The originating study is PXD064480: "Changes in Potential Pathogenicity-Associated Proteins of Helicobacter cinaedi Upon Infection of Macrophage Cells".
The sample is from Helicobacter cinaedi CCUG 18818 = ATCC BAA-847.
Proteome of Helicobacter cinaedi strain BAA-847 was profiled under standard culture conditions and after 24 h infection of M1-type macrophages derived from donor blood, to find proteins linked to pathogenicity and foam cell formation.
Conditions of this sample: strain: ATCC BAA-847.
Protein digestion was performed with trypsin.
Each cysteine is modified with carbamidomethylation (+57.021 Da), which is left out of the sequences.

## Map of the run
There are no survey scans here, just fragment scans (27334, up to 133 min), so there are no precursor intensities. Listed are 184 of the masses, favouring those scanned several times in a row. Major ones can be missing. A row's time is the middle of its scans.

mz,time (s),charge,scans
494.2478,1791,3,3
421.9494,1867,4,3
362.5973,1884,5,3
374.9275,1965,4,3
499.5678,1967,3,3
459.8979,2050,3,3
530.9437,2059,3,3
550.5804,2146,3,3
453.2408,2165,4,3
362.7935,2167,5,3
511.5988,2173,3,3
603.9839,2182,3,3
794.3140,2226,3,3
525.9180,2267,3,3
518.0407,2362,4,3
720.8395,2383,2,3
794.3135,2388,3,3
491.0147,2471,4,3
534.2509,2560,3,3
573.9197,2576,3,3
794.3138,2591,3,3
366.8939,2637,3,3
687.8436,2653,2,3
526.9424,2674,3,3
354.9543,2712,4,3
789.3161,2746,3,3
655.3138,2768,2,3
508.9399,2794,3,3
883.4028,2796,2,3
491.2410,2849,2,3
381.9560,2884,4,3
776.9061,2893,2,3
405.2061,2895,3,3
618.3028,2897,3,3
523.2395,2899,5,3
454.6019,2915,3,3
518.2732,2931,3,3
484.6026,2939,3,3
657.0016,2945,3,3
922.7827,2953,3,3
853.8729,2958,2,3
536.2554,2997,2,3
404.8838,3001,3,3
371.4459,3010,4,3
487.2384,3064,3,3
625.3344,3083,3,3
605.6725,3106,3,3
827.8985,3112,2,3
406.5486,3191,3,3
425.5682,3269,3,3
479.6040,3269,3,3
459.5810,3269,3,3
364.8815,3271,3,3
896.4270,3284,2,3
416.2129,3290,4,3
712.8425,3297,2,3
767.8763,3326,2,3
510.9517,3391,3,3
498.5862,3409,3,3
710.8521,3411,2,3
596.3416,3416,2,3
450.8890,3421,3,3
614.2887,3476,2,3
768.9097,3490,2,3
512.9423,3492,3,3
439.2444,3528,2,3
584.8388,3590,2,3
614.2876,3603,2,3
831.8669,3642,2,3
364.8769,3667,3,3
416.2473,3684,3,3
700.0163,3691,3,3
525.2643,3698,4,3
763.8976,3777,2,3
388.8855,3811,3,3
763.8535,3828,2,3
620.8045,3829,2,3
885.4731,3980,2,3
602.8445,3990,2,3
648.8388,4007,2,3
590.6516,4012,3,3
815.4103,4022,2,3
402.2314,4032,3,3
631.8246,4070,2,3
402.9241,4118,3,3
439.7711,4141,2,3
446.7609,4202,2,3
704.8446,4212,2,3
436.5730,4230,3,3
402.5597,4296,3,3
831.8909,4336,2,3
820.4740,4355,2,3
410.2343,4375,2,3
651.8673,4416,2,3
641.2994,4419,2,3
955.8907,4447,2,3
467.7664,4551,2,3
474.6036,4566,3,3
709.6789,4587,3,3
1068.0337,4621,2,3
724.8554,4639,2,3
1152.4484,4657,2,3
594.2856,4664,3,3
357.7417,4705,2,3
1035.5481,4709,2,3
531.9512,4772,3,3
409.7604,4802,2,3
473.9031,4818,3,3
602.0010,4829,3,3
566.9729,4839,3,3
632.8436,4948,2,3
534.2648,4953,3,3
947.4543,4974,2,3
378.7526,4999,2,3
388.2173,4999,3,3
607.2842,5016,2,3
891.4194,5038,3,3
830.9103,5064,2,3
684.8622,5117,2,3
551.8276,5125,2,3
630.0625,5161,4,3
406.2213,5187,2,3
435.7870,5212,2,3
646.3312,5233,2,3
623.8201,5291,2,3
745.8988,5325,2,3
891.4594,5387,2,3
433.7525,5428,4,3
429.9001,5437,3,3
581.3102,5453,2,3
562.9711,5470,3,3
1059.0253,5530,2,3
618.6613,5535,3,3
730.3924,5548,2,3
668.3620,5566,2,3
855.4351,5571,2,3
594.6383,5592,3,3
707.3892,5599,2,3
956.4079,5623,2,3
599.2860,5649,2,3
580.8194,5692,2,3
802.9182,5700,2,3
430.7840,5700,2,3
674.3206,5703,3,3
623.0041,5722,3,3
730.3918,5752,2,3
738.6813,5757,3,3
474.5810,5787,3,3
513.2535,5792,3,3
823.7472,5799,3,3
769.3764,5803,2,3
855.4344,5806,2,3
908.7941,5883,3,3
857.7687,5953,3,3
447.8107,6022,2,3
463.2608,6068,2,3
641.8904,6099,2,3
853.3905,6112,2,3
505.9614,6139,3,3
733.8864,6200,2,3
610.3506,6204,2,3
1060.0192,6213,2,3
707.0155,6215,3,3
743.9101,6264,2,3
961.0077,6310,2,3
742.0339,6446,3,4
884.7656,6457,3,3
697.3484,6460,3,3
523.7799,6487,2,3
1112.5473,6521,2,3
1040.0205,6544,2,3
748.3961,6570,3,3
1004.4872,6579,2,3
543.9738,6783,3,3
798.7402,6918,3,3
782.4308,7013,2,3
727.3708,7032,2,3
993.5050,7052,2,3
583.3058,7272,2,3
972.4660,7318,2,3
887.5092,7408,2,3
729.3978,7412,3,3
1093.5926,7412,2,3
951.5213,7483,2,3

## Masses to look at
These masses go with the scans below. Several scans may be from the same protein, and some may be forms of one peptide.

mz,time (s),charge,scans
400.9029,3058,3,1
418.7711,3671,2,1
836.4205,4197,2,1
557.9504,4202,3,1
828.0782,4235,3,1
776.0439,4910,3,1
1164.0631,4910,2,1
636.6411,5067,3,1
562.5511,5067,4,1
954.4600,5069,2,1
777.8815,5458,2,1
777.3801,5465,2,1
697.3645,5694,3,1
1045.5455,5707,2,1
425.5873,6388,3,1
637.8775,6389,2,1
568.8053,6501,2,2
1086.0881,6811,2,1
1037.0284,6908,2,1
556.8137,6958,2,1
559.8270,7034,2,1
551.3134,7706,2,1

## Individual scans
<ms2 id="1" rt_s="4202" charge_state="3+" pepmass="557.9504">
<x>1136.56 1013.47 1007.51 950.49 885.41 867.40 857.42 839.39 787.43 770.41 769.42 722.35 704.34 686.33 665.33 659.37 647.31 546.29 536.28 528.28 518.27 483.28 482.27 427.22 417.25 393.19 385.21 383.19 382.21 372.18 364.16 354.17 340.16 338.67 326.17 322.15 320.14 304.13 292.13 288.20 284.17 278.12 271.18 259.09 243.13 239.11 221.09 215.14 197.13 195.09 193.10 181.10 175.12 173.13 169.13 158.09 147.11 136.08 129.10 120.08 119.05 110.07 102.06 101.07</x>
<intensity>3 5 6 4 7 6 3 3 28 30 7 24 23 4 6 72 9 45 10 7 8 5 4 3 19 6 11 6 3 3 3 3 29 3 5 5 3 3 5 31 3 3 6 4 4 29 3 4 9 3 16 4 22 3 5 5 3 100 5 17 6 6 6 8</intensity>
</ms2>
Best candidate: THTPVEGYQLEELR, 0.99
Protein: Transcription termination factor Rho (rho, A0AAI8QH47)
Interpreted peaks:
y1 175.12
y2 288.20
y3 417.25
y4 546.29
y5 659.37
y6 787.43
y7 950.49
y8 1007.51
y9 1136.56
b2 239.11
b3 340.16
b5 536.28
b6 665.33
b7 722.35
b8 885.41
b9 1013.47
y1-NH3 158.09
y2-NH3 271.18
y4-H2O 528.28
y6-H2O 769.42
y6-NH3 770.41
y6-H2O++ 385.21
b3-H2O 322.15
b5-H2O 518.27
b6-H2O 647.31
b7-H2O 704.34
b8-H2O 867.40
a8 857.42
internal-PV-CO 169.13
internal-GY-CO 193.10
internal-PV 197.13
internal-LE-CO 215.14
internal-GY 221.09
internal-LE 243.13
internal-EE 259.09
internal-YQ 292.13
internal-PVE 326.17
internal-LEE-H2O 354.17
internal-LEE 372.18
internal-PVEG 383.19
internal-TPVE 427.22
immonium Q 101.07
immonium E 102.06
immonium H 110.07
immonium Y 136.08

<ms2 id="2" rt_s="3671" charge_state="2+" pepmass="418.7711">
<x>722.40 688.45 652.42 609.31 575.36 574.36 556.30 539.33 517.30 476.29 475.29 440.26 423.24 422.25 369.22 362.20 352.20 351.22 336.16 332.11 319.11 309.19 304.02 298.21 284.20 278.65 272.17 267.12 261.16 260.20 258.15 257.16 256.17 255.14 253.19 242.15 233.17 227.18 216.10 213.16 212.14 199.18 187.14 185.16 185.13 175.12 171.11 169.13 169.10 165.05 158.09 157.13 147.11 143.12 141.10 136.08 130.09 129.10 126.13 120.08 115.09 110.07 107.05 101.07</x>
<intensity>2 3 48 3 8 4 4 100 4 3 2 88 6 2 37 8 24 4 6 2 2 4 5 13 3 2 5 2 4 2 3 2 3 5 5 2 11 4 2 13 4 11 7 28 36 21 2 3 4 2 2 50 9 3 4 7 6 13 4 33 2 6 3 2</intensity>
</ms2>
Best candidate: ALIVAPPR, 0.99
Protein: Transcription termination factor Rho (rho, A0AAI8QH47)
Interpreted peaks:
y1 175.12
y2 272.17
y3 369.22
y4 440.26
y5 539.33
y6 652.42
b2 185.13
b3 298.21
y1-NH3 158.09
y2-NH3 255.14
y3-H2O 351.22
y3-NH3 352.20
y4-H2O 422.25
y4-NH3 423.24
a2 157.13
internal-AP-CO 141.10
internal-VA-CO 143.12
internal-AP 169.10
internal-VA 171.11
internal-IV-CO 185.16
internal-LI-CO 199.18
internal-IV 213.16
internal-LI 227.18
internal-IVA 284.20

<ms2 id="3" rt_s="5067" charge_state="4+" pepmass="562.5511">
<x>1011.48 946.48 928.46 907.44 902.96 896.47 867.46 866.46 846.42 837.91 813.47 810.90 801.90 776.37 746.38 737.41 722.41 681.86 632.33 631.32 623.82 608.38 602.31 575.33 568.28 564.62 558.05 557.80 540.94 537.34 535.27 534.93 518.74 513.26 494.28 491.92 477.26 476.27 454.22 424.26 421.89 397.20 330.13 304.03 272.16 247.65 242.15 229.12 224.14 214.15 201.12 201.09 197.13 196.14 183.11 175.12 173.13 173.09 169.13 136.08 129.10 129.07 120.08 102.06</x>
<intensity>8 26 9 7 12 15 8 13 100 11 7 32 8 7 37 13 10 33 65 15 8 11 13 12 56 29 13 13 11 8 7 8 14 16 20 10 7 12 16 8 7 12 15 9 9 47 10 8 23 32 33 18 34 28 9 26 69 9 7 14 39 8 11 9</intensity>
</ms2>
Best candidate: QLISIAEEVKVENPSDYRR as its M+1 isotope, 0.99
Protein: Transcription termination factor Rho (rho, A0AAI8QH47)
Interpreted peaks:
y1 175.12
y3 494.28
y3++ 247.65
y6++ 397.20
y7 907.44
y7++ 454.22
y8++ 518.74
y9++ 568.28
y10++ 632.33
y10+++ 421.89
y11++ 681.86
y12++ 746.38
y13++ 810.90
y13+++ 540.94
y14++ 846.42
y14+++ 564.62
y15++ 902.96
y15+++ 602.31
y16++ 946.48
y16+++ 631.32
b2 242.15
y3-NH3 477.26
y6-NH3 776.37
y10-NH3++ 623.82
y13-H2O++ 801.90
y14-NH3++ 837.91
b2-H2O 224.14
b4-H2O 424.26
b5-H2O 537.34
b6-H2O 608.38
b7-H2O 737.41
b8-H2O 866.46
a2 214.15
p-H2O++++ 557.80
p-NH3++++ 558.05
internal-AE-CO 173.09
internal-IS-CO 173.13
internal-IS-H2O 183.11
internal-AE 201.09
internal-IS 201.12
internal-EV 229.12
internal-SIA 272.16
internal-AEE 330.13
immonium E 102.06
immonium Y 136.08

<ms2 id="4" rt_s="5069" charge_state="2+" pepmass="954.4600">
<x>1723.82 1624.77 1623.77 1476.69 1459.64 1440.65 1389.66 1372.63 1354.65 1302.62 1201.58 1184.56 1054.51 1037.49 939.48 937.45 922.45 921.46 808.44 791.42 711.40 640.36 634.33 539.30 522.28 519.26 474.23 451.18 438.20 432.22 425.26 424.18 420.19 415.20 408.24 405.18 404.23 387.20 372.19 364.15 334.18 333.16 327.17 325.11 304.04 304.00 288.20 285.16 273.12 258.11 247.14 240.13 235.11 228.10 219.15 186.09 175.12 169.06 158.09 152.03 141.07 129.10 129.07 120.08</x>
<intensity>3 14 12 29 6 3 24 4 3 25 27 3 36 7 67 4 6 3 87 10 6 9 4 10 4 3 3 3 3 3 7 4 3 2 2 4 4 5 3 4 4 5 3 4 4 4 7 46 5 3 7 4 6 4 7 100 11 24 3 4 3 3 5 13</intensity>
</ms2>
Best candidate: GQVFSSTFDMPATNHIR, 0.99
Protein: Transcription termination factor Rho (rho, A0AAI8QH47)
Interpreted peaks:
y1 175.12
y2 288.20
y3 425.26
y4 539.30
y5 640.36
y7 808.44
y8 939.48
y9 1054.51
y10 1201.58
y11 1302.62
y12 1389.66
y13 1476.69
y14 1623.77
b2 186.09
b3 285.16
b4 432.22
b5 519.26
y3-NH3 408.24
y4-NH3 522.28
y7-NH3 791.42
y9-NH3 1037.49
y12-NH3 1372.63
b2-NH3 169.06
b4-NH3 415.20
a2 158.09
a4 404.23
internal-VF-CO 219.15
internal-FS 235.11
internal-VF 247.14
internal-VFS 334.18
internal-TFD 364.15
internal-STFD 451.18
internal-PATNHI 634.33
immonium F 120.08
y14 isotope 1624.77

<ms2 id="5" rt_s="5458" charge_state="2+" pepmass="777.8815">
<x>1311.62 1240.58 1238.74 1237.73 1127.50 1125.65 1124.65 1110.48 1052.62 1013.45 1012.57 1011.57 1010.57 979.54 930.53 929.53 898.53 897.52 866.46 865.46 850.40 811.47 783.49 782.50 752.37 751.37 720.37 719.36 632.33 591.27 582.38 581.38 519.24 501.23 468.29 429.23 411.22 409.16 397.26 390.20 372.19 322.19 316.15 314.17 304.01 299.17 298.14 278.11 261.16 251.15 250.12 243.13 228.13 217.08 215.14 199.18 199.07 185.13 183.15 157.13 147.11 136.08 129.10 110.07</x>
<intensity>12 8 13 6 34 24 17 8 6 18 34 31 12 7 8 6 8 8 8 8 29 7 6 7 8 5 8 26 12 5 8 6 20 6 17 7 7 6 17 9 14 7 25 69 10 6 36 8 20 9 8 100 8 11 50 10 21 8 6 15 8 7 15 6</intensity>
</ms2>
Best candidate: IEAINYMSLEENK as its M+1 isotope, 0.99
Protein: Transcription termination factor Rho (rho, A0AAI8QH47)
Interpreted peaks:
y1 147.11
y2 261.16
y3 390.20
y4 519.24
y5 632.33
y6 719.36
y7 850.40
y9 1127.50
y10 1240.58
y11 1311.62
b2 243.13
b3 314.17
y1-H2O 129.10
y3-H2O 372.19
y4-H2O 501.23
y9-NH3 1110.48
a2 215.14
internal-AI-CO 157.13
internal-AI 185.13
internal-IN 228.13
internal-NY-CO 250.12
internal-NY 278.11
internal-AIN 299.17
internal-NYM 409.16
immonium Y 136.08

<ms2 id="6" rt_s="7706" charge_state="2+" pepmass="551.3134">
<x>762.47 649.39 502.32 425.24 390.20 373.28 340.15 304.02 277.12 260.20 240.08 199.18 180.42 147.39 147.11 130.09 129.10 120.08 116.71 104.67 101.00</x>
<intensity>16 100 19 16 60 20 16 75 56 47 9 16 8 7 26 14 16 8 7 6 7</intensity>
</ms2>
Best candidate: (-17.03)-QDLIFEILK, 0.99
Protein: Transcription termination factor Rho (rho, A0AAI8QH47)
Interpreted peaks:
y1 147.11
y2 260.20
y3 373.28
y4 502.32
y5 649.39
y6 762.47
b3 340.15
y1-H2O 129.10
y1-NH3 130.09
internal-FE 277.12
internal-IFE 390.20
immonium F 120.08

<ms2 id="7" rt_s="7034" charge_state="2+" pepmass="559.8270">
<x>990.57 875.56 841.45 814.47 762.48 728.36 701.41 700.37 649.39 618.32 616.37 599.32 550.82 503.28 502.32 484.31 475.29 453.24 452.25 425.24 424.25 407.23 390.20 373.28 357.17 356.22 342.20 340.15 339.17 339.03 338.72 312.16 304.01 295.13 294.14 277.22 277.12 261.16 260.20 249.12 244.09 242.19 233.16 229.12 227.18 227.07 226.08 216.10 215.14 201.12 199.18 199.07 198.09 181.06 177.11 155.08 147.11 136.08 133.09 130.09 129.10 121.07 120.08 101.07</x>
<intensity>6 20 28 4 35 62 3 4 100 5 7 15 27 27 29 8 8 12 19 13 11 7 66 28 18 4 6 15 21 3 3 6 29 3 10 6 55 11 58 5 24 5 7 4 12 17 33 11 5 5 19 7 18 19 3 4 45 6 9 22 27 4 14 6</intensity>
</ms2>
Relative to scan 6, the neutral mass is about 17.03 Da heavier. Shared peaks include scan 6's y1, y2, y3, y4, y5 and y6. Moved by the same mass: scan 6's b3 to 357.17.
Best candidate: QDLIFEILK, 0.99
Protein: Transcription termination factor Rho (rho, A0AAI8QH47)
Interpreted peaks:
y1 147.11
y2 260.20
y3 373.28
y4 502.32
y5 649.39
y6 762.48
y7 875.56
b2 244.09
b3 357.17
y1-H2O 129.10
y1-NH3 130.09
y2-H2O 242.19
y4-H2O 484.31
b2-H2O 226.08
b2-NH3 227.07
b3-H2O 339.17
b3-NH3 340.15
b4-H2O 452.25
b4-NH3 453.24
b5-H2O 599.32
b6-H2O 728.36
b7-H2O 841.45
a1 101.07
a2 216.10
p-H2O++ 550.82
internal-LI-CO 199.18
internal-DL-CO 201.12
internal-LI 227.18
internal-DL 229.12
internal-IF-CO 233.16
internal-FE-CO 249.12
internal-IF 261.16
internal-FE 277.12
internal-DLI 342.20
internal-EIL 356.22
internal-IFE 390.20
internal-LIFE 503.28
immonium F 120.08

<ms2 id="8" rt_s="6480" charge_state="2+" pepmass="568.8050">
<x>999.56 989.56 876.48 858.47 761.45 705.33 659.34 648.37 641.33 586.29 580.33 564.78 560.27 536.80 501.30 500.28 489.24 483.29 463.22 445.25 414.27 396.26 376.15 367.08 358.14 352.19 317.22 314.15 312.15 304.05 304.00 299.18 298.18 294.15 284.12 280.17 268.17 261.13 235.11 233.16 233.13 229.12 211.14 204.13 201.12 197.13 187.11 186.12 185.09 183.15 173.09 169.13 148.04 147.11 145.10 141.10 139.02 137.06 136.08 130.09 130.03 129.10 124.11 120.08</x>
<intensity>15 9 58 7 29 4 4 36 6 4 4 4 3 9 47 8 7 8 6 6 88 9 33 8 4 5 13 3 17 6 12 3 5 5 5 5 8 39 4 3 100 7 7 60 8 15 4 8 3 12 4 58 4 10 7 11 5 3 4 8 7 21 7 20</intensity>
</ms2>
Best candidate: M(+15.99)LDLFSPIGK, 0.99
Protein: Transcription termination factor Rho (rho, A0AAI8QH47)
Interpreted peaks:
y1 147.11
y2 204.13
y3 317.22
y4 414.27
y5 501.30
y6 648.37
y7 761.45
y8 876.48
y9 989.56
b2 261.13
b3 376.15
b4 489.24
y1-H2O 129.10
y1-NH3 130.09
y2-H2O 186.12
y2-NH3 187.11
y4-H2O 396.26
y5-H2O 483.29
y8-H2O 858.47
b2-CH4SO 197.13
b3-CH4SO 312.15
b3-H2O 358.14
b6-CH4SO 659.34
b6-H2O 705.33
a2 233.13
p-CH4SO++ 536.80
internal-PI-CO 183.15
internal-SP 185.09
internal-LD-CO 201.12
internal-PI 211.14
internal-LD 229.12
internal-FS 235.11
internal-PIG 268.17
internal-SPI-H2O 280.17
internal-SPI 298.18
internal-LFSP 445.25
internal-DLFS 463.22
immonium F 120.08

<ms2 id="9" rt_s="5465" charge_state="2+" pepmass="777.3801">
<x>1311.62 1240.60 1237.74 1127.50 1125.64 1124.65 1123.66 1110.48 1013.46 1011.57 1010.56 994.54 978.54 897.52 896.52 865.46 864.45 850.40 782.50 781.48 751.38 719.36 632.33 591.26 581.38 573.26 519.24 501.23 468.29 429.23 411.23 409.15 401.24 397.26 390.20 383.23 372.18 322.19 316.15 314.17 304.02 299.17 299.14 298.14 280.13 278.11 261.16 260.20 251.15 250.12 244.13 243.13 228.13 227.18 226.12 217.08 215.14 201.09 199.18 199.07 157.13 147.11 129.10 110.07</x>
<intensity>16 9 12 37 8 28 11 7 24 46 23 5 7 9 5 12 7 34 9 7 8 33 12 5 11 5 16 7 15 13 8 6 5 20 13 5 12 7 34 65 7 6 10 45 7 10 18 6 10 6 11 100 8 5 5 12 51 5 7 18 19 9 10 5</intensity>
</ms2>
Best candidate: IEAINYMSLEENK, 0.99
Protein: Transcription termination factor Rho (rho, A0AAI8QH47)
Interpreted peaks:
y1 147.11
y2 261.16
y3 390.20
y4 519.24
y5 632.33
y6 719.36
y7 850.40
y8 1013.46
y9 1127.50
y10 1240.60
y11 1311.62
b2 243.13
b3 314.17
y1-H2O 129.10
y3-H2O 372.18
y4-H2O 501.23
y9-NH3 1110.48
a2 215.14
internal-EA 201.09
internal-IN 228.13
internal-NY-CO 250.12
internal-NY 278.11
internal-AIN 299.17
internal-NYM 409.15
Further peaks fit a co-eluting peptide: ESVLINDTVIAHIK (2+), giving b2 217.08, y2 260.20, b3 316.15, y3 397.26, b4 429.23, y4 468.29, y5 581.38, y8 896.52, y9 1010.56

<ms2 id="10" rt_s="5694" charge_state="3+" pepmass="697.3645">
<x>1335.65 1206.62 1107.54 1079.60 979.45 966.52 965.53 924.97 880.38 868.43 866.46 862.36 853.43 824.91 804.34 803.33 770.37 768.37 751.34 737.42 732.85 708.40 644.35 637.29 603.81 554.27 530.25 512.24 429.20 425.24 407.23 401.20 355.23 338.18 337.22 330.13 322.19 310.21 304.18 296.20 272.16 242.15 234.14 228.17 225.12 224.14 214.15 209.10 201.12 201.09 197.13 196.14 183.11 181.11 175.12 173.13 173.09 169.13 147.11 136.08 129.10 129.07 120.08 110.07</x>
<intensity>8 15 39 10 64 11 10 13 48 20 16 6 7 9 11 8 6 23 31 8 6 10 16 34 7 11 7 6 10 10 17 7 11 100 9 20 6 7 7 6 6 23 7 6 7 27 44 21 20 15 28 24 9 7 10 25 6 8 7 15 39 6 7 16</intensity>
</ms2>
Best candidate: QLISIAEEVKVENPSDYR, 0.99
Protein: Transcription termination factor Rho (rho, A0AAI8QH47)
Interpreted peaks:
y1 175.12
y2 338.18
y5 637.29
y6 751.34
y7 880.38
y8 979.45
y9 1107.54
y9++ 554.27
y10 1206.62
y10++ 603.81
y11 1335.65
y12++ 732.85
y13++ 768.37
y14++ 824.91
y15++ 868.43
y16++ 924.97
b2 242.15
b3 355.23
y7-H2O 862.36
b2-H2O 224.14
b2-NH3 225.12
b3-H2O 337.22
b4-NH3 425.24
b7-H2O 737.42
b8-H2O 866.46
b9-H2O 965.53
b9-NH3 966.52
a2 214.15
internal-AE-CO 173.09
internal-IS-CO 173.13
internal-IS-H2O 183.11
internal-AE 201.09
internal-IS 201.12
internal-VK 228.17
internal-SIA 272.16
internal-AEE 330.13
internal-SIAE 401.20
internal-AEEV 429.20
immonium Y 136.08

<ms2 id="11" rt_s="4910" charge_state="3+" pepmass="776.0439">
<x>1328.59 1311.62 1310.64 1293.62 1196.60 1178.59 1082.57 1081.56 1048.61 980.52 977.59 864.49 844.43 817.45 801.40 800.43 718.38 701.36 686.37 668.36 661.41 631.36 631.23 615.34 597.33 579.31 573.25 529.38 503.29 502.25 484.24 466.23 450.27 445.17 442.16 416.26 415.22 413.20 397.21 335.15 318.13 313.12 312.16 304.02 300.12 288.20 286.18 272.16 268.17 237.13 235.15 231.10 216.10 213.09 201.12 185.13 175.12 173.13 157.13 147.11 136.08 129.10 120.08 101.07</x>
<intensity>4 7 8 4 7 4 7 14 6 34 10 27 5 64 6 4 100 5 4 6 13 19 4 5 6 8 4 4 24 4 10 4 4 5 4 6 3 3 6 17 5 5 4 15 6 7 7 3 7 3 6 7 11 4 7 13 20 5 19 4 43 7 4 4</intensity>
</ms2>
Best candidate: ALTESLADSQNDTYVSQSQIR, 0.99
Protein: Transcription termination factor Rho (rho, A0AAI8QH47)
Interpreted peaks:
y1 175.12
y2 288.20
y3 416.26
y4 503.29
y5 631.36
y6 718.38
y7 817.45
y8 980.52
y9 1081.56
y10 1196.60
y11 1310.64
b2 185.13
b3 286.18
b4 415.22
b5 502.25
b6 615.34
b7 686.37
b8 801.40
y6-NH3 701.36
y7-NH3 800.43
y10-H2O 1178.59
y11-NH3 1293.62
b3-H2O 268.17
b4-H2O 397.21
b5-H2O 484.24
b6-H2O 597.33
b7-H2O 668.36
b13-H2O 1328.59
a2 157.13
internal-SL-CO 173.13
internal-SL 201.12
internal-TE-H2O 213.09
internal-SQ 216.10
internal-TE 231.10
internal-SLA 272.16
internal-TES-H2O 300.12
internal-TES 318.13
internal-DSQN 445.17
immonium Q 101.07
immonium Y 136.08

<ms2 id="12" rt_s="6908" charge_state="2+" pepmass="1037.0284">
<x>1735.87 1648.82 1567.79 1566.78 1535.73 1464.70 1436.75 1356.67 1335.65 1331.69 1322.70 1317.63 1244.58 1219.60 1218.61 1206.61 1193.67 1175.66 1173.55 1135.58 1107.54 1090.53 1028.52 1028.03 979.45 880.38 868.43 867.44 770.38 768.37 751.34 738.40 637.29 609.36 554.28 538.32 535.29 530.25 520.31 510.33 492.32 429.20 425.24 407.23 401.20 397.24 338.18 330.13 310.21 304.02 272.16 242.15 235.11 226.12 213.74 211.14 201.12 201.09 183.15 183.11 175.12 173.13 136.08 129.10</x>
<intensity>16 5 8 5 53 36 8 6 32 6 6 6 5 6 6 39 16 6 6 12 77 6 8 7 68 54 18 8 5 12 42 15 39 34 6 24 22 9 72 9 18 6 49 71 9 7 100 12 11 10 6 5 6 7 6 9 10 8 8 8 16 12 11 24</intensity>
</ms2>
Relative to scan 10, this peptide measures about 17.03 Da lighter. Shared peaks include that scan's y6, y7, y8, y9, y9++, y10, y11 and y13++.
Best candidate: (-17.03)-QLISIAEEVKVENPSDYR, 0.99
Protein: Transcription termination factor Rho (rho, A0AAI8QH47)
Interpreted peaks:
y1 175.12
y2 338.18
y5 637.29
y6 751.34
y7 880.38
y8 979.45
y9 1107.54
y9++ 554.28
y10 1206.61
y11 1335.65
y12 1464.70
y13 1535.73
y13++ 768.37
y14 1648.82
b4 425.24
b5 538.32
b6 609.36
b7 738.40
b8 867.44
b11 1193.67
b13 1436.75
b16 1735.87
b16++ 868.43
y9-NH3 1090.53
y11-H2O 1317.63
b4-H2O 407.23
b5-H2O 520.31
b11-H2O 1175.66
a3 310.21
a4 397.24
p-H2O++ 1028.03
p-NH3++ 1028.52
internal-IS-CO 173.13
internal-IS-H2O 183.11
internal-AE 201.09
internal-IS 201.12
internal-SIA 272.16
internal-AEE 330.13
internal-SIAE 401.20
internal-AEEV 429.20
immonium Y 136.08

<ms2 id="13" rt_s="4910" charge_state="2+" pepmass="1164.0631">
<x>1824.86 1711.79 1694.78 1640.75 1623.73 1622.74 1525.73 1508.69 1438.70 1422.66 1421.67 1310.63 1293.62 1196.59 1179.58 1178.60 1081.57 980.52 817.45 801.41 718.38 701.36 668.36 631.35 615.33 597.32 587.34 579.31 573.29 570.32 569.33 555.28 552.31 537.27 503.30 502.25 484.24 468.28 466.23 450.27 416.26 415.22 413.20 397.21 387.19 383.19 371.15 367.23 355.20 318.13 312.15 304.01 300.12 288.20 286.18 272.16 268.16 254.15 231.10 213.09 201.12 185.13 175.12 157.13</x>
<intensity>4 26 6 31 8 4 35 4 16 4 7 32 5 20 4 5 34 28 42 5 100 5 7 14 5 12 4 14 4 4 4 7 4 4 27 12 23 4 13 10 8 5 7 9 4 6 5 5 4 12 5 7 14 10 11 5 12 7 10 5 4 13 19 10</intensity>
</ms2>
Best candidate: ALTESLADSQNDTYVSQSQIR as its M+1 isotope, 0.99
Protein: Transcription termination factor Rho (rho, A0AAI8QH47)
Interpreted peaks:
y1 175.12
y2 288.20
y3 416.26
y4 503.30
y5 631.35
y6 718.38
y7 817.45
y8 980.52
y9 1081.57
y10 1196.59
y11 1310.63
y12 1438.70
y13 1525.73
y14 1640.75
y15 1711.79
y16 1824.86
b2 185.13
b3 286.18
b4 415.22
b5 502.25
b6 615.33
b8 801.41
y6-NH3 701.36
y10-NH3 1179.58
y11-NH3 1293.62
y12-NH3 1421.67
y13-NH3 1508.69
y14-H2O 1622.74
y14-NH3 1623.73
b3-H2O 268.16
b4-H2O 397.21
b5-H2O 484.24
b6-H2O 597.32
b7-H2O 668.36
a2 157.13
a6 587.34
internal-SL 201.12
internal-TE-H2O 213.09
internal-TE 231.10
internal-SLA-H2O 254.15
internal-SLA 272.16
internal-TES-H2O 300.12
internal-TES 318.13
internal-SLAD 387.19

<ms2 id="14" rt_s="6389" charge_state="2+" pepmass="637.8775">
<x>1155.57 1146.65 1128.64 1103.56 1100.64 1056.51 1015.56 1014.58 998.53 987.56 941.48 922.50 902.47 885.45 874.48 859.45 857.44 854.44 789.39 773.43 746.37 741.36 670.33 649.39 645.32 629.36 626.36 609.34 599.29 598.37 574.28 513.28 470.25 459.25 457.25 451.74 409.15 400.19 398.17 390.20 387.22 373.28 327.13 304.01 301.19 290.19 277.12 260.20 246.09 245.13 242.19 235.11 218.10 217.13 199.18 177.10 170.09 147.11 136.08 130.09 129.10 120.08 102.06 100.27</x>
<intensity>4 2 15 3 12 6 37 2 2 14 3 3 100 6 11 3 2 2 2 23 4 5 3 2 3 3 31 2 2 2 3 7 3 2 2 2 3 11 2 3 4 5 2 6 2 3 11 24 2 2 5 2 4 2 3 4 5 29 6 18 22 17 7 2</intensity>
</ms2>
Against scan 7, the neutral mass is about 156.10 Da heavier. Shared peaks include scan 7's y1, y2, y3 and y5. Moved by the same mass: scan 7's b2 to 400.19 (b3 here), b3 to 513.28 (b4 here).
Best candidate: RQDLIFEILK, 0.99
Protein: Transcription termination factor Rho (rho, A0AAI8QH47)
Interpreted peaks:
y1 147.11
y2 260.20
y3 373.28
y5 649.39
b3 400.19
b4 513.28
b5 626.36
b6 773.43
b6++ 387.22
b7 902.47
b7++ 451.74
b8 1015.56
b9 1128.64
y1-H2O 129.10
y1-NH3 130.09
y2-H2O 242.19
y9-H2O 1100.64
b5-NH3 609.34
b7-NH3 885.45
b8-NH3 998.53
a5 598.37
a7 874.48
a8 987.56
p-NH3++ 629.36
internal-FE 277.12
internal-IFE 390.20
immonium E 102.06
immonium F 120.08

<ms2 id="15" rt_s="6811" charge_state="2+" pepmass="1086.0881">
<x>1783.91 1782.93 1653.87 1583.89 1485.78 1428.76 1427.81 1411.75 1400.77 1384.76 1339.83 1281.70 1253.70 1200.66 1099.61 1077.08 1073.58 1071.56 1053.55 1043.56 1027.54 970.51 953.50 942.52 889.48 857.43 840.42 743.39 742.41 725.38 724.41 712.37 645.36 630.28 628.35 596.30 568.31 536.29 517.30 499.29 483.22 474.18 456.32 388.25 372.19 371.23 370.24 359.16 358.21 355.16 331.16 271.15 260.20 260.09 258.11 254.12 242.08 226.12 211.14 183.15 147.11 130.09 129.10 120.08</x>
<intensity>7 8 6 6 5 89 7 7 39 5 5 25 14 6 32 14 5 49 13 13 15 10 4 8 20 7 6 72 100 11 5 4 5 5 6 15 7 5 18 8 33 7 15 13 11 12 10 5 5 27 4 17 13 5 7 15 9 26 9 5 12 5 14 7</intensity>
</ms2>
Best candidate: NRPLFDNLTPLFPQEQLK as its M+1 isotope, 0.99
Protein: Transcription termination factor Rho (rho, A0AAI8QH47)
Interpreted peaks:
y1 147.11
y2 260.20
y3 388.25
y4 517.30
y5 645.36
y6 742.41
y7 889.48
y9 1099.61
y10 1200.66
b2 271.15
b7 857.43
b8 970.51
b9 1071.56
b9++ 536.29
b11 1281.70
b12 1428.76
b14 1653.87
b15 1782.93
y1-H2O 129.10
y1-NH3 130.09
y3-H2O 370.24
y3-NH3 371.23
y4-H2O 499.29
b2-NH3 254.12
b9-H2O 1053.55
b12-NH3 1411.75
a8 942.52
a9 1043.56
a11 1253.70
a12 1400.77
p-NH3++ 1077.08
internal-PL-CO 183.15
internal-PL 211.14
internal-PQ 226.12
internal-QE 258.11
internal-PQE 355.16
internal-PLF 358.21
internal-PQEQ 483.22
internal-PQEQL 596.30
internal-PLFPQE 712.37
immonium F 120.08

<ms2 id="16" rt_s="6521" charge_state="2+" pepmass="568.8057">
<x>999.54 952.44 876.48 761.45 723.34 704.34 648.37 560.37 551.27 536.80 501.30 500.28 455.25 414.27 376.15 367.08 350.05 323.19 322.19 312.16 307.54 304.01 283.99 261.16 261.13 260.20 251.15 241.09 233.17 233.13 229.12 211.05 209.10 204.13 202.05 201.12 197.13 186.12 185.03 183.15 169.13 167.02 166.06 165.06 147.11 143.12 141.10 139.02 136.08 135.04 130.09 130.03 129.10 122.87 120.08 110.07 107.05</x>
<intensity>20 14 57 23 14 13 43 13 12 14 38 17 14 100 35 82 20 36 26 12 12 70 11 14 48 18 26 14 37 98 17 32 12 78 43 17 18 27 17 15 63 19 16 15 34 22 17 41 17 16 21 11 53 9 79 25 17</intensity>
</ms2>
Same precursor as scan 8. Shared peaks include scan 8's b3, y1, y2, y4, y5, y6, y7 and y8.
Best candidate: M(+15.99)LDLFSPIGK, 0.99
Protein: Transcription termination factor Rho (rho, A0AAI8QH47)
Interpreted peaks:
y1 147.11
y2 204.13
y4 414.27
y5 501.30
y6 648.37
y7 761.45
y8 876.48
b2 261.13
b3 376.15
b6 723.34
y1-H2O 129.10
y1-NH3 130.09
y2-H2O 186.12
b2-CH4SO 197.13
b3-CH4SO 312.16
a2 233.13
p-CH4SO++ 536.80
immonium F 120.08

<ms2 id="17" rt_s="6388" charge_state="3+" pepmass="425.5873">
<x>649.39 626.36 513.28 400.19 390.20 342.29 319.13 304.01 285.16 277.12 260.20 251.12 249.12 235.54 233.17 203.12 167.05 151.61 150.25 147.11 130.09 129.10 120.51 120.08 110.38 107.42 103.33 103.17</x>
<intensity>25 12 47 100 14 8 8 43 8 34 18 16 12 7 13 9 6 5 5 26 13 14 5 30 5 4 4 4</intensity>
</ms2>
The same neutral mass as scan 14, at another charge and at about the same time. Shared peaks include that scan's b3, b4, b5, y1, y2 and y5.
Best candidate: RQDLIFEILK, 0.99
Protein: Transcription termination factor Rho (rho, A0AAI8QH47)
Interpreted peaks:
y1 147.11
y2 260.20
y5 649.39
b2 285.16
b3 400.19
b4 513.28
b5 626.36
y1-H2O 129.10
y1-NH3 130.09
internal-FE-CO 249.12
internal-FE 277.12
internal-IFE 390.20
immonium F 120.08

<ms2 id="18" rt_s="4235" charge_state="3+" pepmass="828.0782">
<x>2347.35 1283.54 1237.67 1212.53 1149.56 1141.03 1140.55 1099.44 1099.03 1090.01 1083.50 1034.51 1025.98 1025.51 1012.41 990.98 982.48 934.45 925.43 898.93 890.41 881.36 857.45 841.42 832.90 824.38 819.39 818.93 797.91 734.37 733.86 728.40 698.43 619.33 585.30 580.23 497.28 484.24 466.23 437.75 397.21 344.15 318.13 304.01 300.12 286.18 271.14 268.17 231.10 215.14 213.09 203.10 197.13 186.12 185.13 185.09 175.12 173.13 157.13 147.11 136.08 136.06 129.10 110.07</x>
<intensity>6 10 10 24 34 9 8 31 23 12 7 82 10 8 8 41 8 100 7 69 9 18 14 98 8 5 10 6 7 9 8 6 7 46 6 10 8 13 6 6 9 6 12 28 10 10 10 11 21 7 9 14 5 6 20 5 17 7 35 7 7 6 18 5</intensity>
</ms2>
Relative to scan 11, this peptide measures about 156.10 Da heavier. Shared peaks include that scan's b2, b3 and y1. Shifted by that mass: that scan's y9 to 1237.67 (y10 here).
Best candidate: ALTESLADSQNDTYVSQSQIRR, 0.99
Protein: Transcription termination factor Rho (rho, A0AAI8QH47)
Interpreted peaks:
y1 175.12
y7++ 437.75
y10 1237.67
y10++ 619.33
y12++ 733.86
y13++ 797.91
y14++ 841.42
y15++ 898.93
y16++ 934.45
y17++ 990.98
y18++ 1034.51
y19++ 1099.03
y20++ 1149.56
b2 185.13
b3 286.18
y7-NH3 857.45
y14-NH3++ 832.90
y15-NH3++ 890.41
y17-NH3++ 982.48
y18-H2O++ 1025.51
y18-NH3++ 1025.98
y19-H2O++ 1090.01
y20-H2O++ 1140.55
y20-NH3++ 1141.03
b3-H2O 268.17
b4-H2O 397.21
b5-H2O 484.24
a2 157.13
internal-LT-H2O 197.13
internal-TE-CO 203.10
internal-TE-H2O 213.09
internal-LT 215.14
internal-TE 231.10
internal-TES-H2O 300.12
internal-TES 318.13
immonium Y 136.08
y12++ isotope 734.37

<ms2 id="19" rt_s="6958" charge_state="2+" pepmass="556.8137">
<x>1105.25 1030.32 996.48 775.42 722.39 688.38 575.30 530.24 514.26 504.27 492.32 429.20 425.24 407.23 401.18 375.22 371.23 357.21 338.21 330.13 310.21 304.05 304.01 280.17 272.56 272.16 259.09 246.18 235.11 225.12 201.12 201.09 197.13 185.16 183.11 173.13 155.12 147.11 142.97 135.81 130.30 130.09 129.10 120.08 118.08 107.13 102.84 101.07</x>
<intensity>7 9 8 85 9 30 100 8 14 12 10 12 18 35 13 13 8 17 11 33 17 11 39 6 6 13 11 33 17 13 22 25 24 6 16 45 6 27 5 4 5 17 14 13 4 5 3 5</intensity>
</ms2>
Relative to scan 12, this peptide measures about 960.43 Da lighter. Shared peaks include that scan's b4. Shifted by that mass: that scan's y9 to 147.11 (y1 here), y10 to 246.18 (y2 here), y11 to 375.22 (y3 here), y12 to 504.27 (y4 here), y13 to 575.30 (y5 here).
Best candidate: (-17.03)-QLISIAEEVK, 0.99
Protein: Transcription termination factor Rho (rho, A0AAI8QH47)
Interpreted peaks:
y1 147.11
y2 246.18
y3 375.22
y4 504.27
y5 575.30
y6 688.38
y7 775.42
b2 225.12
b3 338.21
b4 425.24
y1-H2O 129.10
y1-NH3 130.09
y3-H2O 357.21
b4-H2O 407.23
a2 197.13
a3 310.21
internal-IS-CO 173.13
internal-IS-H2O 183.11
internal-AE 201.09
internal-IS 201.12
internal-EE 259.09
internal-SIA 272.16
internal-AEE 330.13
internal-AEEV 429.20
immonium Q 101.07

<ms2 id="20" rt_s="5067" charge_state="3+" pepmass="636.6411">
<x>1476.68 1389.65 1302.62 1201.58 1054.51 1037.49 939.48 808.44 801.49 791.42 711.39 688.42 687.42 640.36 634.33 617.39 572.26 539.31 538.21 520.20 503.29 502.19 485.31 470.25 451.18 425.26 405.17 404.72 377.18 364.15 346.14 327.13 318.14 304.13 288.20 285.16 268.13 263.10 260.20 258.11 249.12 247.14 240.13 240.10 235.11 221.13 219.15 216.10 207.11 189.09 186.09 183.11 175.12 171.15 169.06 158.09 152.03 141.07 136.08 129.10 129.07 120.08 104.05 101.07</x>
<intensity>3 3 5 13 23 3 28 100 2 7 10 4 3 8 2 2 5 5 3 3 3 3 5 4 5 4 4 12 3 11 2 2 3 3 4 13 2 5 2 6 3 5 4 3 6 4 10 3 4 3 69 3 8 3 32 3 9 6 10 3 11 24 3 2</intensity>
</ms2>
The same neutral mass as scan 4, in a different charge state and at about the same time. Recurring here: scan 4's y5, y7, y8, y9, y10, y11, y12 and y13.
Best candidate: GQVFSSTFDMPATNHIR, 0.99
Protein: Transcription termination factor Rho (rho, A0AAI8QH47)
Interpreted peaks:
y1 175.12
y2 288.20
y3 425.26
y4 539.31
y5 640.36
y6 711.39
y7 808.44
y7++ 404.72
y8 939.48
y8++ 470.25
y9 1054.51
y10 1201.58
y11 1302.62
y12 1389.65
y13 1476.68
b2 186.09
b3 285.16
y7-NH3 791.42
y9-NH3 1037.49
b2-NH3 169.06
b3-NH3 268.13
a2 158.09
internal-ST 189.09
internal-FS-CO 207.11
internal-TN 216.10
internal-VF-CO 219.15
internal-TF-CO 221.13
internal-FS 235.11
internal-VF 247.14
internal-TF 249.12
internal-FD 263.10
internal-TFD-H2O 346.14
internal-TFD 364.15
internal-STFD 451.18
internal-PATNHI 634.33
immonium Q 101.07
immonium M 104.05
immonium F 120.08

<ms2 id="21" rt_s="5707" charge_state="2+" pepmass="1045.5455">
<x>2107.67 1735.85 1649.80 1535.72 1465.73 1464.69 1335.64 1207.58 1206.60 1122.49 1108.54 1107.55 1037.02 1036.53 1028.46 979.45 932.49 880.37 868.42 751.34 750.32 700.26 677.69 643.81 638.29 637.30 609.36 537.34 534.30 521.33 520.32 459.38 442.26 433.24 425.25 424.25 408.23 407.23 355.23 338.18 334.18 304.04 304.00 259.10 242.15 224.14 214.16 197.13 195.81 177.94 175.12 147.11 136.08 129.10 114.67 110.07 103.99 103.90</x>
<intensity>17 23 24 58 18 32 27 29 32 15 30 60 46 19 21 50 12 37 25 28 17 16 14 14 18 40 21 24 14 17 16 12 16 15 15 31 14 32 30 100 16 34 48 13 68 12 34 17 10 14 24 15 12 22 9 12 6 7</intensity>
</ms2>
The same neutral mass as scan 10, in a different charge state and at about the same time. Recurring here: scan 10's y5, y6, y7, y8, y9, y10, y11 and y15++.
Best candidate: QLISIAEEVKVENPSDYR, 0.99
Protein: Transcription termination factor Rho (rho, A0AAI8QH47)
Interpreted peaks:
y1 175.12
y2 338.18
y5 637.30
y6 751.34
y7 880.37
y8 979.45
y9 1107.55
y10 1206.60
y11 1335.64
y12 1464.69
y13 1535.72
y15 1735.85
y15++ 868.42
b2 242.15
b3 355.23
b4 442.26
b2-H2O 224.14
b4-H2O 424.25
b4-NH3 425.25
b5-H2O 537.34
b6-NH3 609.36
a2 214.16
p-H2O++ 1036.53
p-NH3++ 1037.02
immonium Y 136.08

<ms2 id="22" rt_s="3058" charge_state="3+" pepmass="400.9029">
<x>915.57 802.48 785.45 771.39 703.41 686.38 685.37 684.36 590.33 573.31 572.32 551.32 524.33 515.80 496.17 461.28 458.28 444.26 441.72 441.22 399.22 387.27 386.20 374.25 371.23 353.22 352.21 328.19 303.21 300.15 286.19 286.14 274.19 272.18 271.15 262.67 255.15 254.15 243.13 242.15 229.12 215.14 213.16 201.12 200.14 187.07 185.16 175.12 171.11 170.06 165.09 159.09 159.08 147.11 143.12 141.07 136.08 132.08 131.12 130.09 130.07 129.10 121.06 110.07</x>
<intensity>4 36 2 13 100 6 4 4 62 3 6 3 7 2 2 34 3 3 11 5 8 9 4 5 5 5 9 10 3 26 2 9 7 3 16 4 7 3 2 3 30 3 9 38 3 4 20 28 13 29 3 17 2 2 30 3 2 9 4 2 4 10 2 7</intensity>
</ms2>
Best candidate: VADLVIESAKR, 0.99
Protein: Transcription termination factor Rho (rho, A0AAI8QH47)
Interpreted peaks:
y1 175.12
y2 303.21
y3 374.25
y4 461.28
y5 590.33
y6 703.41
y6++ 352.21
y7 802.48
y8 915.57
y8++ 458.28
y9++ 515.80
y10++ 551.32
b2 171.11
b3 286.14
b4 399.22
y2-NH3 286.19
y4-NH3 444.26
y5-H2O 572.32
y6-NH3 686.38
y7-NH3 785.45
a2 143.12
a4 371.23
internal-SA-H2O 141.07
internal-SA 159.08
internal-LV-CO 185.16
internal-AD 187.07
internal-DL-CO 201.12
internal-LV 213.16
internal-IE-CO 215.14
internal-DL 229.12
internal-IE 243.13
internal-ADL 300.15
internal-DLV 328.19

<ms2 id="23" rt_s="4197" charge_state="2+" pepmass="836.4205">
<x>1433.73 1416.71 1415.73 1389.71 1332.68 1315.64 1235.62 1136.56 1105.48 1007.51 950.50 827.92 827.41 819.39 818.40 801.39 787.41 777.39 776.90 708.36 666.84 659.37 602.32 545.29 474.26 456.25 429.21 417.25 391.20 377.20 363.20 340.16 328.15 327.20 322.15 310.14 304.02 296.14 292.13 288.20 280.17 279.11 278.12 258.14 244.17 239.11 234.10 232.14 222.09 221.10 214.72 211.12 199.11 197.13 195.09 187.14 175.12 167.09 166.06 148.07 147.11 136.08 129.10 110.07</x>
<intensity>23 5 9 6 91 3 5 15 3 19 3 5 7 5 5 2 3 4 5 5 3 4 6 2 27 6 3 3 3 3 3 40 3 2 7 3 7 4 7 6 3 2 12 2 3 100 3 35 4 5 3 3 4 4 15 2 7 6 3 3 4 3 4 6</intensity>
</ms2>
The same neutral mass as scan 1, in a different charge state and at about the same time. Shared peaks include scan 1's b3, y1, y2, y3, y5, y7, y8 and y9.
Best candidate: THTPVEGYQLEELR, 0.99
Protein: Transcription termination factor Rho (rho, A0AAI8QH47)
Interpreted peaks:
y1 175.12
y2 288.20
y3 417.25
y5 659.37
y7 950.50
y8 1007.51
y9 1136.56
y10 1235.62
y11 1332.68
y11++ 666.84
y12 1433.73
b2 239.11
b3 340.16
y12-H2O 1415.73
y12-NH3 1416.71
y12-H2O++ 708.36
y13-H2O++ 776.90
y13-NH3++ 777.39
b2-H2O 221.10
b3-H2O 322.15
a2 211.12
p-H2O++ 827.41
internal-PV 197.13
internal-TP 199.11
internal-YQ 292.13
immonium H 110.07
immonium Y 136.08

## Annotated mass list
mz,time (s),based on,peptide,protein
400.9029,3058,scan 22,VADLVIESAKR,rho
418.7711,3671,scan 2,ALIVAPPR,rho
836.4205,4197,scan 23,THTPVEGYQLEELR,rho
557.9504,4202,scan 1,THTPVEGYQLEELR,rho
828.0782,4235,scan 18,ALTESLADSQNDTYVSQSQIRR,rho
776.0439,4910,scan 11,ALTESLADSQNDTYVSQSQIR,rho
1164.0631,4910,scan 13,ALTESLADSQNDTYVSQSQIR as its M+1 isotope,rho
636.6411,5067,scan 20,GQVFSSTFDMPATNHIR,rho
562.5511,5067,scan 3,QLISIAEEVKVENPSDYRR as its M+1 isotope,rho
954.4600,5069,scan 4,GQVFSSTFDMPATNHIR,rho
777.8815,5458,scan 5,IEAINYMSLEENK as its M+1 isotope,rho
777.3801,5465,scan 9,IEAINYMSLEENK,rho
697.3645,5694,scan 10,QLISIAEEVKVENPSDYR,rho
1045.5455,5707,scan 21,QLISIAEEVKVENPSDYR,rho
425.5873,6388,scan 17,RQDLIFEILK,rho
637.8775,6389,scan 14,RQDLIFEILK,rho
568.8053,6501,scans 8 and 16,M(+15.99)LDLFSPIGK,rho
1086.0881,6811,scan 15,NRPLFDNLTPLFPQEQLK as its M+1 isotope,rho
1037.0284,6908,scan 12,(-17.03)-QLISIAEEVKVENPSDYR,rho
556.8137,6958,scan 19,(-17.03)-QLISIAEEVK,rho
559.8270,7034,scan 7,QDLIFEILK,rho
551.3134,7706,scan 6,(-17.03)-QDLIFEILK,rho

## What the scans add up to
- Scans 1, 2, 3, 4, 5, 6, 7, 8, 9, 10, 11, 12, 13, 14, 15, 16, 17, 18, 19, 20, 21, 22 and 23: 14 peptides of Transcription termination factor Rho (rho, A0AAI8QH47). These scans cover residues 7-20, 26-53, 80-101, 129-159, 171-180, 184-191 and 235-262 of its 428 residues.